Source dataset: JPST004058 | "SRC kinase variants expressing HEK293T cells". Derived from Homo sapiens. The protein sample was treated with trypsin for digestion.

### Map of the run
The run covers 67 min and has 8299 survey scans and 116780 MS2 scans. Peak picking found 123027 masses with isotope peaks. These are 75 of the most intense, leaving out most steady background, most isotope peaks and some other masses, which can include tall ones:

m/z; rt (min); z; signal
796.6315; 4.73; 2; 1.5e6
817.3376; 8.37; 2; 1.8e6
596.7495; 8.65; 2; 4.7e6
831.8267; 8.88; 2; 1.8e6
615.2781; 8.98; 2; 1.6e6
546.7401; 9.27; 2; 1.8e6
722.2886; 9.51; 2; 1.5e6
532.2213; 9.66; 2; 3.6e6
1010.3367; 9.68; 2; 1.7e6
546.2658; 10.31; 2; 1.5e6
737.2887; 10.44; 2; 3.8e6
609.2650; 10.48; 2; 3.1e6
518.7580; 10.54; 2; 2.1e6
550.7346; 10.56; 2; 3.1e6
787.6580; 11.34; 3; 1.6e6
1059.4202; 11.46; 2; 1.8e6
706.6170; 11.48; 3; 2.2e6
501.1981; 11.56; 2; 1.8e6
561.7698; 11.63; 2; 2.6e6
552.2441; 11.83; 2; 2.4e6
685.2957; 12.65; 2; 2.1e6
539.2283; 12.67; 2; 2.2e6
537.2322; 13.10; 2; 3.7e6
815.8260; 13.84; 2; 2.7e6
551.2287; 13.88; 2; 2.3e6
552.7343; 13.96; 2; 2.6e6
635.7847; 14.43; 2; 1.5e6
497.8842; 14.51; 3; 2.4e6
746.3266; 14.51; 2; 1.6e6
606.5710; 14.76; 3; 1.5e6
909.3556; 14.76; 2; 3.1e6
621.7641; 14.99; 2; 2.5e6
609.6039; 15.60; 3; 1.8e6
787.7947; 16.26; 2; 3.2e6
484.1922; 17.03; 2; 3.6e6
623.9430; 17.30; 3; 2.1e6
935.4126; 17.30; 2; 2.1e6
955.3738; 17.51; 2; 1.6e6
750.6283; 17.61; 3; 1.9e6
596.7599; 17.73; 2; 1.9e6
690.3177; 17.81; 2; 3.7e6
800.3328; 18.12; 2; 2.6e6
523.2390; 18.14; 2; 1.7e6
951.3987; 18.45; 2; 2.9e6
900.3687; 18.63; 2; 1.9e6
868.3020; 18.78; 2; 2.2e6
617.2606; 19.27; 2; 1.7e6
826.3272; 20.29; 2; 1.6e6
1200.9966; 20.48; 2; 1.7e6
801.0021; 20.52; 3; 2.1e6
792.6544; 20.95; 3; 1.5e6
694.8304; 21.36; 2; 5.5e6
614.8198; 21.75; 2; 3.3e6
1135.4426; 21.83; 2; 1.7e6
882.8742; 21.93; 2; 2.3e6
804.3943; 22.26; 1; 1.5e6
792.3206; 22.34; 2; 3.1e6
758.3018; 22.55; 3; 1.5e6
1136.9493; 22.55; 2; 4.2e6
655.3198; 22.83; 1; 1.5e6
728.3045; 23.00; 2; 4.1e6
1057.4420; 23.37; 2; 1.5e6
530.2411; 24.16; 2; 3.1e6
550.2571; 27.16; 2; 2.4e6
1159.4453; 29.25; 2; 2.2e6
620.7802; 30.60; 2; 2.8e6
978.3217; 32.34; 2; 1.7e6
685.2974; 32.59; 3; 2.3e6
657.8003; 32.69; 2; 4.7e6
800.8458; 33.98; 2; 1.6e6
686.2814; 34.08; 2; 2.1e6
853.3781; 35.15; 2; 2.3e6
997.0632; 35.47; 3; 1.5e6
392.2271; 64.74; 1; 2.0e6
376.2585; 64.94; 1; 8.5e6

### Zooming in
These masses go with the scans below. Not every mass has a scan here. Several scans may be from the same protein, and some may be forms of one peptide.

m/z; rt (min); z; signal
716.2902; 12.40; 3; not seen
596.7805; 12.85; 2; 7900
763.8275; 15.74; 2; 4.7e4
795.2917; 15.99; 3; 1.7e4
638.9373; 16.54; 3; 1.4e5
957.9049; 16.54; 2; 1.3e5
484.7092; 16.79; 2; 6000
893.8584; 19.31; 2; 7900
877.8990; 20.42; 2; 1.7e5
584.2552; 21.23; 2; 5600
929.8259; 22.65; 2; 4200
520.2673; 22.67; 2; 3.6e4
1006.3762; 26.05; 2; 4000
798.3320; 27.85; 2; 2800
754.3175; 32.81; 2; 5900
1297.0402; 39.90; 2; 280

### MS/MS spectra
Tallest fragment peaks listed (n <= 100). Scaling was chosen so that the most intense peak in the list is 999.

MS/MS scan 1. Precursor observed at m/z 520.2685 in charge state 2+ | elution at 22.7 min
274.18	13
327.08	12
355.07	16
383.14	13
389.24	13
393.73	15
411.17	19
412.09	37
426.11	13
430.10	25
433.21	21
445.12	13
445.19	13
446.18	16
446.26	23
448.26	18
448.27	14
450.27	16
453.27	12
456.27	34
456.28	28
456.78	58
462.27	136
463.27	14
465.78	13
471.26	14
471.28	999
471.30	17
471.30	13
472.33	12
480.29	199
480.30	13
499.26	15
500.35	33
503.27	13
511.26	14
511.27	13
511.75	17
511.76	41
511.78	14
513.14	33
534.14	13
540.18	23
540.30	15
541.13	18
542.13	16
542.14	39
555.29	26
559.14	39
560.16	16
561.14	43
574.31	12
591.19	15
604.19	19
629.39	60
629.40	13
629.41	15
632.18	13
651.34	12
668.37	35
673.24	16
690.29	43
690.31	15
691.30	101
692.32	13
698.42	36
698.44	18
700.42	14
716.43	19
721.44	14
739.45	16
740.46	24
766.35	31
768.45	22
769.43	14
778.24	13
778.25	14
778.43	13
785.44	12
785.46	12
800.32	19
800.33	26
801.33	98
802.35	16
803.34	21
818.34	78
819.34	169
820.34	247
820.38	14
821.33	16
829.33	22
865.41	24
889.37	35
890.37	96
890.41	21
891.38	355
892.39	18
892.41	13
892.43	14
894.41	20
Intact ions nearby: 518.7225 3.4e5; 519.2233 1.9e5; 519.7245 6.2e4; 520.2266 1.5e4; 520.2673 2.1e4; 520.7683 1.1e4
Peptide: RS[+79.9663]SELLVR [likely, 80%] / RSS[+79.9663]ELLVR [unlikely, 15%]
Too few site-determining ions to place the modification firmly.
Matched peaks, assuming the first: 274.18 is y2, 383.14 is a3, 433.21 is b7 2+, 471.28 is p-H3PO4 2+, 500.35 is y4, 511.27 is p-H2O 2+, 511.75 is p-NH3 2+, 540.18 is b4, 555.29 is b5-H3PO4, 629.39 is y5, 668.37 is b6-H3PO4, 698.42 is y6-H2O, 716.43 is y6, 766.35 is b6, 785.44 is y7-H3PO4, 865.41 is b7

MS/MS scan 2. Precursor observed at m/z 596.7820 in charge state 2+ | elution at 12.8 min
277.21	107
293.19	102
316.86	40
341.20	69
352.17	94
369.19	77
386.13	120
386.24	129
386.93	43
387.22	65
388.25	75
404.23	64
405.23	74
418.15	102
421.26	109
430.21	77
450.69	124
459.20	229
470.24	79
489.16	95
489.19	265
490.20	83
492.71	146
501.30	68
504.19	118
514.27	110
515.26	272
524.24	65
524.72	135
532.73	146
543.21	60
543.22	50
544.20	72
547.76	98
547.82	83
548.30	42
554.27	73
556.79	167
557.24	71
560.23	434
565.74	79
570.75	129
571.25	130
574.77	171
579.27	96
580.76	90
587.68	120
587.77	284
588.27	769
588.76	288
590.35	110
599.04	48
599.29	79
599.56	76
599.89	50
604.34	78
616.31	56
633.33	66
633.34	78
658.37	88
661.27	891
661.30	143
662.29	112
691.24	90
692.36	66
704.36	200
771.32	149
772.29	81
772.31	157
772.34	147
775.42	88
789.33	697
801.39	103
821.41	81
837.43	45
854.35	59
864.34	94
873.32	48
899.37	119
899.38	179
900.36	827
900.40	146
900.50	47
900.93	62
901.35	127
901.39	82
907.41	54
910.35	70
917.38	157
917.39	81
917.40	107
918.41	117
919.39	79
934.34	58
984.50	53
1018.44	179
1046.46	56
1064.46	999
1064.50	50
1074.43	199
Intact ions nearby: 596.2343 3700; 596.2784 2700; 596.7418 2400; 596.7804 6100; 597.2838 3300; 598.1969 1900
Peptide: KFQQTAAY[+79.9663]R [confident, 99%]
Matched peaks: 404.23 is b3, 418.15 is y2, 450.69 is y7-NH3 2+, 459.20 is y7 2+, 489.19 is y3, 514.27 is b4-H2O, 515.26 is b4-NH3, 532.73 is y8 2+, 560.23 is y4, 587.77 is p-H2O 2+, 588.27 is p-NH3 2+, 616.31 is b5-NH3, 633.34 is b5, 661.27 is y5, 704.36 is b6, 771.32 is y6-H2O, 772.31 is y6-NH3, 775.42 is b7, 789.33 is y6, 899.37 is y7-H2O, 900.36 is y7-NH3, 917.39 is y7, 1018.44 is b8, 1046.46 is y8-H2O, 1064.46 is y8

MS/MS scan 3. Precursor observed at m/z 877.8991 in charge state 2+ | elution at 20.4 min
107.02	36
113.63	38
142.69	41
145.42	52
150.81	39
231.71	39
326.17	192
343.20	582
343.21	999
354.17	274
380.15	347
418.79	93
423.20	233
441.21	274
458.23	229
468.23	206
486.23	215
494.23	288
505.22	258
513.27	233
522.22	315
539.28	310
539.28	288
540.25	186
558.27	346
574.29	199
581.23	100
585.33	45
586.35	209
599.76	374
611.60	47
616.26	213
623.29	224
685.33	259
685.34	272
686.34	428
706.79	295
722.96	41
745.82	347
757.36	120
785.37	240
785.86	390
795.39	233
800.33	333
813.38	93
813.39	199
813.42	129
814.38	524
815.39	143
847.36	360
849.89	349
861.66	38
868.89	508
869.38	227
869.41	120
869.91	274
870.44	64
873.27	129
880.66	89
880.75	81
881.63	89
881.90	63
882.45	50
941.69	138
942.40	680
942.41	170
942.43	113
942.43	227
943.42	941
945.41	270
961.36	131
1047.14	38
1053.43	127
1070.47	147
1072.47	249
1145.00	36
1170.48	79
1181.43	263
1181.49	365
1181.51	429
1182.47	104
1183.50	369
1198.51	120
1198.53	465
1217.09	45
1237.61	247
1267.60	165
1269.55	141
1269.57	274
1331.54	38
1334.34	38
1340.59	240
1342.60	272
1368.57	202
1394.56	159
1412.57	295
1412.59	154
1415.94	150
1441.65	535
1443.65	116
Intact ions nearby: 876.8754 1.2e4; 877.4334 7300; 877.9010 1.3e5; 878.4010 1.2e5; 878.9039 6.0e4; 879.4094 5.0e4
Peptide: GQGATAAQQGGY[+79.9663]EIPAR [confident, 99%]
Matched peaks: 343.21 is y3, 468.23 is b6-H2O, 486.23 is b6, 540.25 is b7-NH3, 585.33 is y5, 599.76 is y10 2+, 685.33 is b8, 785.37 is y15 2+, 795.39 is b9-H2O, 813.38 is b9, 868.89 is p-H2O 2+, 869.38 is p-NH3 2+, 942.41 is y8, 1053.43 is y9-NH3, 1070.47 is y9, 1181.51 is y10-NH3, 1198.53 is y10, 1269.57 is y11, 1340.59 is y12, 1394.56 is b14-H2O, 1412.59 is b14, 1441.65 is y13

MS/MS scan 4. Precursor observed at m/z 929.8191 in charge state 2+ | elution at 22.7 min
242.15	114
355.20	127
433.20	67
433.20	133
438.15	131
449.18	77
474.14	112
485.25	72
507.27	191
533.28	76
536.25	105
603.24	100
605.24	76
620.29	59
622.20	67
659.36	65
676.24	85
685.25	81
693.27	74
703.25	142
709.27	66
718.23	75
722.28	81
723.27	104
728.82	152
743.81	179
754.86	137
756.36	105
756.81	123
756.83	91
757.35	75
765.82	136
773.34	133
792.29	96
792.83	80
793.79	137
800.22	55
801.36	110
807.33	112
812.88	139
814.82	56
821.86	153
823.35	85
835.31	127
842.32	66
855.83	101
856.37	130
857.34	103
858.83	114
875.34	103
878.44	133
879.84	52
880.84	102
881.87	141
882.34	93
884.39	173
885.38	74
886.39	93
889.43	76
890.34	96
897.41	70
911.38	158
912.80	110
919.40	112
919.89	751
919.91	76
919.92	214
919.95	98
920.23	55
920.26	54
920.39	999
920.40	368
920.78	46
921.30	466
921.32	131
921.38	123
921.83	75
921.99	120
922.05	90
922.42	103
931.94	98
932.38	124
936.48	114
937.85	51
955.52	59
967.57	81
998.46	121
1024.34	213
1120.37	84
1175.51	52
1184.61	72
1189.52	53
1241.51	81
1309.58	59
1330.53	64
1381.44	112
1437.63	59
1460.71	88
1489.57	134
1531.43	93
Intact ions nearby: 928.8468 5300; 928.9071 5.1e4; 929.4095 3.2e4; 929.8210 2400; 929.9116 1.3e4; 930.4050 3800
Peptide: C[+57.0215]DSVC[+57.0215]VNPY[+79.9663]HY[+79.9663]ER [probable, 85%] / another sequence or form [unlikely, 15%]
Matched peaks: 622.20 is b5, 703.25 is b6-H2O, 792.29 is y11 2+, 835.31 is b7, 880.84 is p-H3PO4 2+, 921.30 is p-NH3 2+, 1024.34 is y6, 1120.37 is y7-H2O

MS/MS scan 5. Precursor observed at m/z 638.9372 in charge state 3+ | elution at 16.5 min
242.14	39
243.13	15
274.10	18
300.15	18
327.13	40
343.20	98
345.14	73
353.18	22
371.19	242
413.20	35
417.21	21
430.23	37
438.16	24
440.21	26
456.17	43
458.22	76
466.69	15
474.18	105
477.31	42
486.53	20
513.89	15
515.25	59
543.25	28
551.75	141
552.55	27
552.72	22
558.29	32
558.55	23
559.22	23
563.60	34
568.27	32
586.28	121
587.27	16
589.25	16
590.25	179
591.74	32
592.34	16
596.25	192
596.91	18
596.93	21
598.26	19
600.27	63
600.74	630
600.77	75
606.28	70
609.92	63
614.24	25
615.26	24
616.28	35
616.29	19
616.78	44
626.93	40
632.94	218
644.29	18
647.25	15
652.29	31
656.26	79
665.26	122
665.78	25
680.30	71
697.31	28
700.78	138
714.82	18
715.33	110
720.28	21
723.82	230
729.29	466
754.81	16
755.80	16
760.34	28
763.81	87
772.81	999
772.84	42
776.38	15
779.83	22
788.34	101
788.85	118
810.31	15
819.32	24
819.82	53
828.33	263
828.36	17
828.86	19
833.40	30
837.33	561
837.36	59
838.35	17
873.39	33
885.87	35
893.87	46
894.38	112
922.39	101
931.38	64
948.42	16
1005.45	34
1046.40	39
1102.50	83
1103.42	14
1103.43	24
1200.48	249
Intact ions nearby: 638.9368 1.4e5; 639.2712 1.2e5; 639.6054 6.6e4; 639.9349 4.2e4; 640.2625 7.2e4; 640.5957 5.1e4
Peptide: AGLESGAEPGDGDS[+79.9663]DTTKK [confident, 98%]
Matched peaks: 243.13 is int LE, 343.20 is a4, 345.14 is int ESGA, 353.18 is b4-H2O, 371.19 is b4, 417.21 is y8-H3PO4 2+, 430.23 is a5, 440.21 is b5-H2O, 458.22 is b5, 477.31 is y4, 515.25 is b6, 551.75 is y11-H3PO4 2+, 558.29 is a7, 558.55 is y16 3+, 568.27 is b7-H2O, 586.28 is b7, 591.74 is y11-H2O 2+, 592.34 is y5, 596.25 is y17 3+, 600.74 is y11 2+, 606.28 is p-H3PO4 3+, 615.26 is y18 3+, 616.28 is y12-H3PO4 2+, 616.78 is y12-H3PO4 2+ 13C, 632.94 is p-H2O 3+, 656.26 is y12-H2O 2+, 665.26 is y12 2+, 680.30 is y14-H3PO4 2+, 697.31 is b8-H2O, 700.78 is y13 2+, 715.33 is b8, 720.28 is y14-H2O 2+, 723.82 is y15-H3PO4 2+, 729.29 is y14 2+, 763.81 is y15-H2O 2+, 772.81 is y15 2+, 776.38 is y7-H3PO4, 788.34 is y16-H3PO4 2+, 788.85 is y16-H3PO4 2+ 13C, 828.33 is y16-H2O 2+, 833.40 is y8-H3PO4, 837.33 is y16 2+, 873.39 is y18-H3PO4 2+, 893.87 is y17 2+, 922.39 is y18 2+, 931.38 is y8, 948.42 is y9-H3PO4, 1005.45 is y10-H3PO4, 1046.40 is y9, 1102.50 is y11-H3PO4, 1103.42 is y10, 1200.48 is y11

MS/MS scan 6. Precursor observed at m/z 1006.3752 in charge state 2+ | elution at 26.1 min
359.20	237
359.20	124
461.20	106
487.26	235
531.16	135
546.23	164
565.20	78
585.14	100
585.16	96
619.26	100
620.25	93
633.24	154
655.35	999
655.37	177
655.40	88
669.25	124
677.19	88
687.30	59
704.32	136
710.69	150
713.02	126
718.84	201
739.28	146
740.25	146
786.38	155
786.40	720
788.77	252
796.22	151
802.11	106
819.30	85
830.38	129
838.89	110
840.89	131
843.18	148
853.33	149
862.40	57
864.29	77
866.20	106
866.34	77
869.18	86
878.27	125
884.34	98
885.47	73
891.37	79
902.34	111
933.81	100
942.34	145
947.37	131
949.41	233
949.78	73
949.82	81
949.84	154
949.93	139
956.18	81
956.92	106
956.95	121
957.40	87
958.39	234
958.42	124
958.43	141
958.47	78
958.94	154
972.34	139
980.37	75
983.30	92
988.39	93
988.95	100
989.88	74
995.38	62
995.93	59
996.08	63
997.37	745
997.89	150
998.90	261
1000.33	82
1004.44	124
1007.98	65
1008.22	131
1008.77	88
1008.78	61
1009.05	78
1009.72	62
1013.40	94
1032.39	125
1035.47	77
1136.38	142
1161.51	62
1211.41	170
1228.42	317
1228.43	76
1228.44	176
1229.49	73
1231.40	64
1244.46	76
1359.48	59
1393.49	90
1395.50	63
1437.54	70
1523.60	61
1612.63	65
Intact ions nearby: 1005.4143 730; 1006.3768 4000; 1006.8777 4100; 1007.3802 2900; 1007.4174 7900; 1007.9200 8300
Peptide: HHEGGTPY[+79.9663]AEYGGWY[+79.9663]K [unlikely, 30%] / HHEGGTPY[+79.9663]AEY[+79.9663]GGWYK [unlikely, 25%] / another sequence or form [possible, 45%]
Too few site-determining ions to place the modification firmly.
Matched peaks, assuming the first: 619.26 is b6, 633.24 is y4, 853.33 is y6, 957.40 is p-H3PO4 2+, 997.37 is p-H2O 2+, 1393.49 is y10

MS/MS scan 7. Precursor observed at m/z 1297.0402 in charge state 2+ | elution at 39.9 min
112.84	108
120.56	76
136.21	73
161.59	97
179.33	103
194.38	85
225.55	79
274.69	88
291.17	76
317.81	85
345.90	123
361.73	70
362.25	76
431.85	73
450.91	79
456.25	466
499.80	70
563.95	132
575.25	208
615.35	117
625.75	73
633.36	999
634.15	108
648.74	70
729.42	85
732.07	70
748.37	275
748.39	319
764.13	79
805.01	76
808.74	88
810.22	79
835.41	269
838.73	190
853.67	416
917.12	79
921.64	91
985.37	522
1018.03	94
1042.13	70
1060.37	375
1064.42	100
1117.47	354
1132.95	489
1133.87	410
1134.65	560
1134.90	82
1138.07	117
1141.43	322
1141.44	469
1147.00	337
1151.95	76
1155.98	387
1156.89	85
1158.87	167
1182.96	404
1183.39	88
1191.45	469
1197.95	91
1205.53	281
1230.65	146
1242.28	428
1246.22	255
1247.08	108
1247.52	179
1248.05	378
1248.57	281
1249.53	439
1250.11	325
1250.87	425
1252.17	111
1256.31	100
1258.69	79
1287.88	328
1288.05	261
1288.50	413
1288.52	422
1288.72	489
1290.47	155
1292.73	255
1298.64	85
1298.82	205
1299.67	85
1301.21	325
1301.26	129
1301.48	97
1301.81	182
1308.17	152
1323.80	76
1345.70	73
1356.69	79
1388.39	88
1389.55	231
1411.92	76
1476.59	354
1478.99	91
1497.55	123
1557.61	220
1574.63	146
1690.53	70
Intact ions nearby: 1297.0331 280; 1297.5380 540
Peptide: LVVGTYDSSNASDS[+79.9663]EFSDFETSR [unlikely, 15%] / LVVGTYDSSNASDSEFSDFETS[+79.9663]R [unlikely, 15%] / LVVGTYDSSNASDSEFS[+79.9663]DFETSR [unlikely, 10%] / LVVGTYDSSNASDSEFSDFET[+79.9663]SR [unlikely, 5%] / another sequence or form [possible, 55%]
Too few site-determining ions to place the modification firmly.
Matched peaks, assuming the first: 615.35 is b6-H2O, 633.36 is b6, 748.39 is b7, 835.41 is b8, 1117.47 is y9, 1141.43 is y20 2+, 1248.05 is p-H3PO4 2+, 1288.05 is p-H2O 2+, 1288.52 is p-NH3 2+, 1476.59 is b14

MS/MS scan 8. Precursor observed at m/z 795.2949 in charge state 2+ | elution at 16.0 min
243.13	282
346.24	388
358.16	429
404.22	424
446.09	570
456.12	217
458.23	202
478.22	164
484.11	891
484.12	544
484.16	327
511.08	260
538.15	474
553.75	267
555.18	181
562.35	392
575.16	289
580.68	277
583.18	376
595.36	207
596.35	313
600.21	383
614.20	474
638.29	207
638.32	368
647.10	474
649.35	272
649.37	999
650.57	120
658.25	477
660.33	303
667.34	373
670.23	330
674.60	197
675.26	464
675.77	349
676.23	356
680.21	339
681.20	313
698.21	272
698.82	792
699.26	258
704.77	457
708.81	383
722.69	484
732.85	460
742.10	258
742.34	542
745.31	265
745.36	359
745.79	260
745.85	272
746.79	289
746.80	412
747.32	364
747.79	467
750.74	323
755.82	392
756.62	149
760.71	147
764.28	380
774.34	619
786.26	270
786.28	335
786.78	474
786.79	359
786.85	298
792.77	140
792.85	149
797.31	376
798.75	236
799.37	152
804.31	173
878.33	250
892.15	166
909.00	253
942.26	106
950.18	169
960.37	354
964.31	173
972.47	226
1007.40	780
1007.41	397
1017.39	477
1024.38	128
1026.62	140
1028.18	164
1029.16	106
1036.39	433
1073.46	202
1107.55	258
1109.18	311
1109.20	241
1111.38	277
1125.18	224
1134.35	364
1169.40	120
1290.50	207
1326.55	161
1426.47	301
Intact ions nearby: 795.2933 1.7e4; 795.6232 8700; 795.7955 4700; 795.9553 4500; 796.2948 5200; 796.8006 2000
Peptide: [-17.0265]-QEY[+79.9663]VDY[+79.9663]SESAKK [confident, 99%]
Matched peaks: 346.24 is y3, 456.12 is a3, 484.11 is b3, 553.75 is y9 2+, 555.18 is a4, 583.18 is b4, 649.35 is y6, 675.26 is y10 2+, 680.21 is b5-H2O, 698.21 is b5, 786.28 is p-H2O 2+, 786.78 is p-NH3 2+, 1007.41 is y8, 1426.47 is b11-NH3

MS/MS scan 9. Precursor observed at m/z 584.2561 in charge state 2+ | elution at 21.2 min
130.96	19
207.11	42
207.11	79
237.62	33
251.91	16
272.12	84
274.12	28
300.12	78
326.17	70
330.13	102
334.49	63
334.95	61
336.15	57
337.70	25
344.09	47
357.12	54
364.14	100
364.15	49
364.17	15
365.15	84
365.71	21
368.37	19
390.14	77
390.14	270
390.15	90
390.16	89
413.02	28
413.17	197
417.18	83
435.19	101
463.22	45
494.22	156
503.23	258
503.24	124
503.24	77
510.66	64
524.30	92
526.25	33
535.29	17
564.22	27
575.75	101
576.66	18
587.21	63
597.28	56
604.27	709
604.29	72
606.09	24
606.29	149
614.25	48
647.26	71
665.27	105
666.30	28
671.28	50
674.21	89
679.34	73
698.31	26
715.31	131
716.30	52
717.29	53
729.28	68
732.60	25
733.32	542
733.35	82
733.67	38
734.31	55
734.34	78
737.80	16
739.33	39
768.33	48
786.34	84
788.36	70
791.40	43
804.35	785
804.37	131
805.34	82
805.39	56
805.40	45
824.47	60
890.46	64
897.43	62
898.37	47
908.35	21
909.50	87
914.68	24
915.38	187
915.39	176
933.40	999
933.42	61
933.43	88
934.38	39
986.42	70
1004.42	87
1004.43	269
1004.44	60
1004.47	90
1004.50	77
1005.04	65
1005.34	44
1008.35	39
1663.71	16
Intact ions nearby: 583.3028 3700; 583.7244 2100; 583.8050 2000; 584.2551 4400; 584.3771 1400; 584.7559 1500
Peptide: YAEAETLY[+79.9663]K [confident, 99%]
Matched peaks: 207.11 is a2, 272.12 is int AEA, 330.13 is int EAE, 336.15 is a3, 357.12 is int LY[+79.9663], 364.15 is b3, 390.14 is y2, 417.18 is b4-H2O, 435.19 is b4, 503.23 is y3, 564.22 is b5, 575.75 is p-NH3 2+, 587.21 is int ETLY[+79.9663], 604.27 is y4, 647.26 is b6-H2O, 665.27 is b6, 715.31 is y5-H2O, 716.30 is y5-NH3, 733.32 is y5, 786.34 is y6-H2O, 804.35 is y6, 915.39 is y7-H2O, 933.40 is y7, 986.42 is y8-H2O, 1004.43 is y8

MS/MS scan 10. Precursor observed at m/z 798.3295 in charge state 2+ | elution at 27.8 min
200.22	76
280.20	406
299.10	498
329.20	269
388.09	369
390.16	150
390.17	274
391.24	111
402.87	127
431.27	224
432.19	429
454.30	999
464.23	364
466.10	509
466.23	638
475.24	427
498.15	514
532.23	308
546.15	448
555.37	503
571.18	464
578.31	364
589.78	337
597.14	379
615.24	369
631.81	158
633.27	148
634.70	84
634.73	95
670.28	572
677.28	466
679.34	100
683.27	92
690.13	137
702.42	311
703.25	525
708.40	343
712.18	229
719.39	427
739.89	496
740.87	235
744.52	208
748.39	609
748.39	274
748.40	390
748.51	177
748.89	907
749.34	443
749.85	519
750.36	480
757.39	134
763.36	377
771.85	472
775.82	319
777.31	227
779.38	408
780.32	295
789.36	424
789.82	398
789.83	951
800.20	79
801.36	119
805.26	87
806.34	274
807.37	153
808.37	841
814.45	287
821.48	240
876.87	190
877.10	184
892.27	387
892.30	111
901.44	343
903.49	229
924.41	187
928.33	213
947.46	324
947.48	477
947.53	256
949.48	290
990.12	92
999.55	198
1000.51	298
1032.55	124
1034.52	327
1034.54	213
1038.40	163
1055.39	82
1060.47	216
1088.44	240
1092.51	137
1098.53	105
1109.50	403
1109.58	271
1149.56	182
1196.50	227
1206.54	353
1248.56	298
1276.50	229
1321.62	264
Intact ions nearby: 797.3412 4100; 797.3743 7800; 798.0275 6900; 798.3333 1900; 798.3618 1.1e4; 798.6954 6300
Peptide: YS[+79.9663]SSGSPANSFHFK [likely, 65%] / YSS[+79.9663]SGSPANSFHFK [unlikely, 20%] / another sequence or form [unlikely, 15%]
Too few site-determining ions to place the modification firmly.
Matched peaks, assuming the first: 578.31 is y4, 589.78 is y11 2+, 749.34 is p-H3PO4 2+, 749.85 is p-H3PO4 2+ 13C, 779.38 is y6, 789.82 is p-NH3 2+, 947.48 is y8, 1034.52 is y9, 1248.56 is y12-NH3

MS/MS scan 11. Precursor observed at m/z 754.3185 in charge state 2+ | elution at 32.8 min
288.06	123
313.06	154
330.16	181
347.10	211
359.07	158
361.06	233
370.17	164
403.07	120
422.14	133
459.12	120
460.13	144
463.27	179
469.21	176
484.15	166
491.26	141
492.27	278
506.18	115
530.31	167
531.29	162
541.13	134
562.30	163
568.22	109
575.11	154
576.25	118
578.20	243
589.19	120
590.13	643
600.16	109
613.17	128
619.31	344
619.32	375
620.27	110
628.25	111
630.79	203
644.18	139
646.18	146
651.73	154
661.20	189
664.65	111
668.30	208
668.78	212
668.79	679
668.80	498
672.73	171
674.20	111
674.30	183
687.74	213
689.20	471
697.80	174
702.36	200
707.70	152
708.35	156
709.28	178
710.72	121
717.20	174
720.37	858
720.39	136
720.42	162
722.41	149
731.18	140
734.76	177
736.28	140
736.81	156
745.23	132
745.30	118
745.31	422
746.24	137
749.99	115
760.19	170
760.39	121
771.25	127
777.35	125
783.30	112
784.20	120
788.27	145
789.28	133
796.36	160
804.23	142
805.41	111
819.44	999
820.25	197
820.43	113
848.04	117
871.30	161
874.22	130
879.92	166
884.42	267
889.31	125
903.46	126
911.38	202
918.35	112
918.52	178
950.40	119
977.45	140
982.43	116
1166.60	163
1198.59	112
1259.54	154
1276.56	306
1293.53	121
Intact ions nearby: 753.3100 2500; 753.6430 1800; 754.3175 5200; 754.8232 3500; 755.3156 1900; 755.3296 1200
Peptide: C[+57.0215]ADY[+79.9663]VVTGAWSAK [confident, 99%]
Matched peaks: 347.10 is b3, 491.26 is y4, 562.30 is y5, 590.13 is b4, 619.32 is y6, 661.20 is a5, 674.30 is y12 2+, 689.20 is b5, 702.36 is y7-H2O, 720.37 is y7, 745.31 is p-H2O 2+, 788.27 is b6, 819.44 is y8, 871.30 is b7-H2O, 889.31 is b7, 1259.54 is y11-NH3, 1276.56 is y11

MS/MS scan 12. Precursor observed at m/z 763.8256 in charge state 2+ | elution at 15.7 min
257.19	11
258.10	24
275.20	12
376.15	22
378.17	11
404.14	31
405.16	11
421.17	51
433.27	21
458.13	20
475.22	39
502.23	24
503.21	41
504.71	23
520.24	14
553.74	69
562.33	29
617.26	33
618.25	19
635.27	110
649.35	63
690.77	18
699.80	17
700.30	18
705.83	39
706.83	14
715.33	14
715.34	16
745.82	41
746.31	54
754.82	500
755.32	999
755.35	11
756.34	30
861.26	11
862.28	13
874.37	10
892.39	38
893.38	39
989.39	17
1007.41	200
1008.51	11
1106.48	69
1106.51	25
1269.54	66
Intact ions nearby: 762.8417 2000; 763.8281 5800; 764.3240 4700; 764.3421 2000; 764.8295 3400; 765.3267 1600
Compared with scan 8, the neutral mass is about 62.94 Da lighter. The peaks in common include that scan's y6, y8 and y9 2+. Moved by the same mass: that scan's b3 to 421.17, b4 to 520.24, b5 to 635.27.
Peptide: QEYVDY[+79.9663]SESAKK [confident, 99%]
Matched peaks: 258.10 is b2, 275.20 is y2, 378.17 is int YVD, 404.14 is b3-NH3, 421.17 is b3, 433.27 is y4, 458.13 is int VDY[+79.9663], 502.23 is b4-H2O, 503.21 is b4-NH3, 520.24 is b4, 553.74 is y9 2+, 562.33 is y5, 617.26 is b5-H2O, 618.25 is b5-NH3, 635.27 is b5, 649.35 is y6, 690.77 is b11 2+, 699.80 is y11 2+, 700.30 is y11 2+ 13C, 754.82 is p-H2O 2+, 755.32 is p-NH3 2+, 861.26 is b6-NH3, 874.37 is y7-H2O, 892.39 is y7, 989.39 is y8-H2O, 1007.41 is y8, 1106.48 is y9, 1269.54 is y10

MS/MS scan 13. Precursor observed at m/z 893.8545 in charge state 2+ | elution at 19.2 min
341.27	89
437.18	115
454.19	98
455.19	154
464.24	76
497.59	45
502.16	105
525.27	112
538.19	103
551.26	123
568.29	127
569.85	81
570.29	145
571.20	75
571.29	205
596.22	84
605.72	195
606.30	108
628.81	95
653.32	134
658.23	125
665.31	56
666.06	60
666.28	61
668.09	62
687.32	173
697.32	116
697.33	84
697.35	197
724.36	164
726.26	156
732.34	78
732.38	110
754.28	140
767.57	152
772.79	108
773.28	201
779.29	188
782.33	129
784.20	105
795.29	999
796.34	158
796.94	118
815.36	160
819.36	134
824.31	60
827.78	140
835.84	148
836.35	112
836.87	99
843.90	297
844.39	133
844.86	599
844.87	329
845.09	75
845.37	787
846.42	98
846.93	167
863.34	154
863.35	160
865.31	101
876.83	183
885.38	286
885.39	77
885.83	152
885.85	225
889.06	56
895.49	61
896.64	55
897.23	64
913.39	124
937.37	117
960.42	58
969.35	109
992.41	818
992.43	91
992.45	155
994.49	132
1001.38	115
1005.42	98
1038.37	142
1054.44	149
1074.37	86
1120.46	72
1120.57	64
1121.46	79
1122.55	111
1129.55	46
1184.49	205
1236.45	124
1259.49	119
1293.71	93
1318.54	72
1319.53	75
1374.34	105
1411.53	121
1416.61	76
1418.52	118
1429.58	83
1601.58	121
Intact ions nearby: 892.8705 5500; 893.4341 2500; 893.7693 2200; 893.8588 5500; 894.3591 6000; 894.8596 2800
Peptide: AGLES[+79.9663]GAEPGDGDSDTTK [probable, 90%]
Matched peaks: 464.24 is y4, 538.19 is b5, 551.26 is y5, 697.32 is b8-H3PO4, 773.28 is y15 2+, 795.29 is b8, 844.86 is p-H3PO4 2+, 992.41 is y10, 1121.46 is y11, 1236.45 is b13, 1318.54 is y14-H3PO4

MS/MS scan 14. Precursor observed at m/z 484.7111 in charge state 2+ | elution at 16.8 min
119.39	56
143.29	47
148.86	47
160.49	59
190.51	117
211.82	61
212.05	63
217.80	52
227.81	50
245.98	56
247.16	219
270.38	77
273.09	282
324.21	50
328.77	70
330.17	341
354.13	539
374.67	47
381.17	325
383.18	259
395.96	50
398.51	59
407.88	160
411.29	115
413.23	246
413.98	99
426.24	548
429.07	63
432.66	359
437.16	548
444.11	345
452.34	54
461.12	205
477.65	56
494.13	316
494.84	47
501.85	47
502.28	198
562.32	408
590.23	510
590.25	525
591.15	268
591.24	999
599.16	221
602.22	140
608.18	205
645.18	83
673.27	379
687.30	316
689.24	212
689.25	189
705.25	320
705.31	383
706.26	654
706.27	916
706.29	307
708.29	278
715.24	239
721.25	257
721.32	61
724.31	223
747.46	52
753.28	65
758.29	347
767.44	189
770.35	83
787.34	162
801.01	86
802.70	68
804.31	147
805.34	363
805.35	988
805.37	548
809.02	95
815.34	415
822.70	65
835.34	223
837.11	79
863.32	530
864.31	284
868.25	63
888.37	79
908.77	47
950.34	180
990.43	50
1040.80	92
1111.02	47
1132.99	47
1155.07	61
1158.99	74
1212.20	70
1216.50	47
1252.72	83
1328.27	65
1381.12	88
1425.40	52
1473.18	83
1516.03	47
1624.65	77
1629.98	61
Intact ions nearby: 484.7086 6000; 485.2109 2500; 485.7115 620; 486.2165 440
Peptide: YY[+79.9663]SNLTK [probable, 90%]
Matched peaks: 494.13 is b3, 562.32 is y5, 591.15 is b4-NH3, 608.18 is b4, 787.34 is y6-H2O, 805.35 is y6

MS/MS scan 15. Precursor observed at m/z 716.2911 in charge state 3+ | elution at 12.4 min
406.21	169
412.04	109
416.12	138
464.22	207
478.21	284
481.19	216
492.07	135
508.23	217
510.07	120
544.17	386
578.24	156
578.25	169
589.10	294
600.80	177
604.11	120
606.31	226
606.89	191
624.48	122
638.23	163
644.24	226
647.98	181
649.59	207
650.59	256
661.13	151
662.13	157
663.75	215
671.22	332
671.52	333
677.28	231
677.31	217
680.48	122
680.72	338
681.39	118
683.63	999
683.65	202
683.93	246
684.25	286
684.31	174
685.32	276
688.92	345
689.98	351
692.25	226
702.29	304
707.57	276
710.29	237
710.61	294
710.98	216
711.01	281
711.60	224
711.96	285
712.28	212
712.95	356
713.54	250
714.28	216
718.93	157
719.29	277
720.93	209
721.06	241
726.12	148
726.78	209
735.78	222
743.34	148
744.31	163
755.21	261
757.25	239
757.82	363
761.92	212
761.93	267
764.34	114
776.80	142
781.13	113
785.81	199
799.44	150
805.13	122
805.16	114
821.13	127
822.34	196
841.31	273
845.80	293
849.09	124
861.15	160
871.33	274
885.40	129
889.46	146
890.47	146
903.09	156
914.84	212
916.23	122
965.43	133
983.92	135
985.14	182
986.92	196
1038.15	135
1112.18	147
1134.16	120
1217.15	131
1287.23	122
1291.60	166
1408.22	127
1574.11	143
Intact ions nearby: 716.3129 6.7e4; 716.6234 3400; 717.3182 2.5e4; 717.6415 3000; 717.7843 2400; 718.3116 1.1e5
Peptide: LSSSSGSASDRTS[+79.9663]S[+79.9663]NPFSGR [unlikely, 35%] / LSSSSGSASDRTSS[+79.9663]NPFS[+79.9663]GR [unlikely, 10%] / LSSSSGSASDRTS[+79.9663]SNPFS[+79.9663]GR [unlikely, 10%] / LSSSSGSASDRT[+79.9663]SS[+79.9663]NPFSGR [unlikely, 10%] / another sequence or form [unlikely, 35%]
Too few site-determining ions to place the modification firmly.
Matched peaks, assuming the first: 677.31 is b8, 683.63 is p-H3PO4 3+, 692.25 is y11 2+, 710.29 is p-H2O 3+, 710.61 is p-NH3 3+, 726.78 is y12-H2O 2+, 735.78 is b14 2+, 764.34 is b9, 841.31 is b16 2+, 914.84 is b17 2+

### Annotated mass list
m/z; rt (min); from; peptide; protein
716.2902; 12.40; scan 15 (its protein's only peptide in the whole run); LSSSSGSASDRTS[+79.9663]S[+79.9663]NPFSGR (only a guess); FAM83A, if the peptide is right (rests on one peptide)
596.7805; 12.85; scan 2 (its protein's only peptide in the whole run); KFQQTAAY[+79.9663]R; LZTFL1 (rests on one peptide)
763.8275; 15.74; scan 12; QEYVDY[+79.9663]SESAKK; DKC1
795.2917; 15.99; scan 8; [-17.0265]-QEY[+79.9663]VDY[+79.9663]SESAKK; DKC1
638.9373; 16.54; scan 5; AGLESGAEPGDGDS[+79.9663]DTTKK; DKC1
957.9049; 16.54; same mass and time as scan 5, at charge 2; AGLESGAEPGDGDS[+79.9663]DTTKK; DKC1
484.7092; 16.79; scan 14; YY[+79.9663]SNLTK; EEF2K
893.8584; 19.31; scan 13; AGLES[+79.9663]GAEPGDGDSDTTK; DKC1
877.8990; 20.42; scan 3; GQGATAAQQGGY[+79.9663]EIPAR; KLC4
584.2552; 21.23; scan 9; YAEAETLY[+79.9663]K; KLC4
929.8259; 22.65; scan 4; C[+57.0215]DSVC[+57.0215]VNPY[+79.9663]HY[+79.9663]ER; SMAD4
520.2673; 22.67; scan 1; RS[+79.9663]SELLVR (site uncertain); KLC4
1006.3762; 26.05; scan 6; HHEGGTPY[+79.9663]AEYGGWY[+79.9663]K (only a guess); KLC4, if the peptide is right
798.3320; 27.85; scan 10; YS[+79.9663]SSGSPANSFHFK (site uncertain); EEF2K
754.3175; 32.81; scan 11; C[+57.0215]ADY[+79.9663]VVTGAWSAK; PSAT1
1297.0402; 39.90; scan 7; LVVGTYDSSNASDS[+79.9663]EFSDFETSR (only a guess); CCDC8, if the peptide is right

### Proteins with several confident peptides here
- Scans 1, 3 and 9: 3 peptides of Kinesin light chain 4 (KLC4, Q9NSK0). These scans cover residues 194-210, 395-403 and 564-571 of its 619 residues. Scan 6 may belong here too.
- Scans 5, 8, 12 and 13: 3 peptides of H/ACA ribonucleoprotein complex subunit DKC1 (DKC1, O60832). These scans cover residues 414-425 and 481-499 of its 514 residues.
- Scans 10 and 14: 2 peptides of Eukaryotic elongation factor 2 kinase (EEF2K, O00418). These scans cover residues 59-65 and 69-82 of its 725 residues.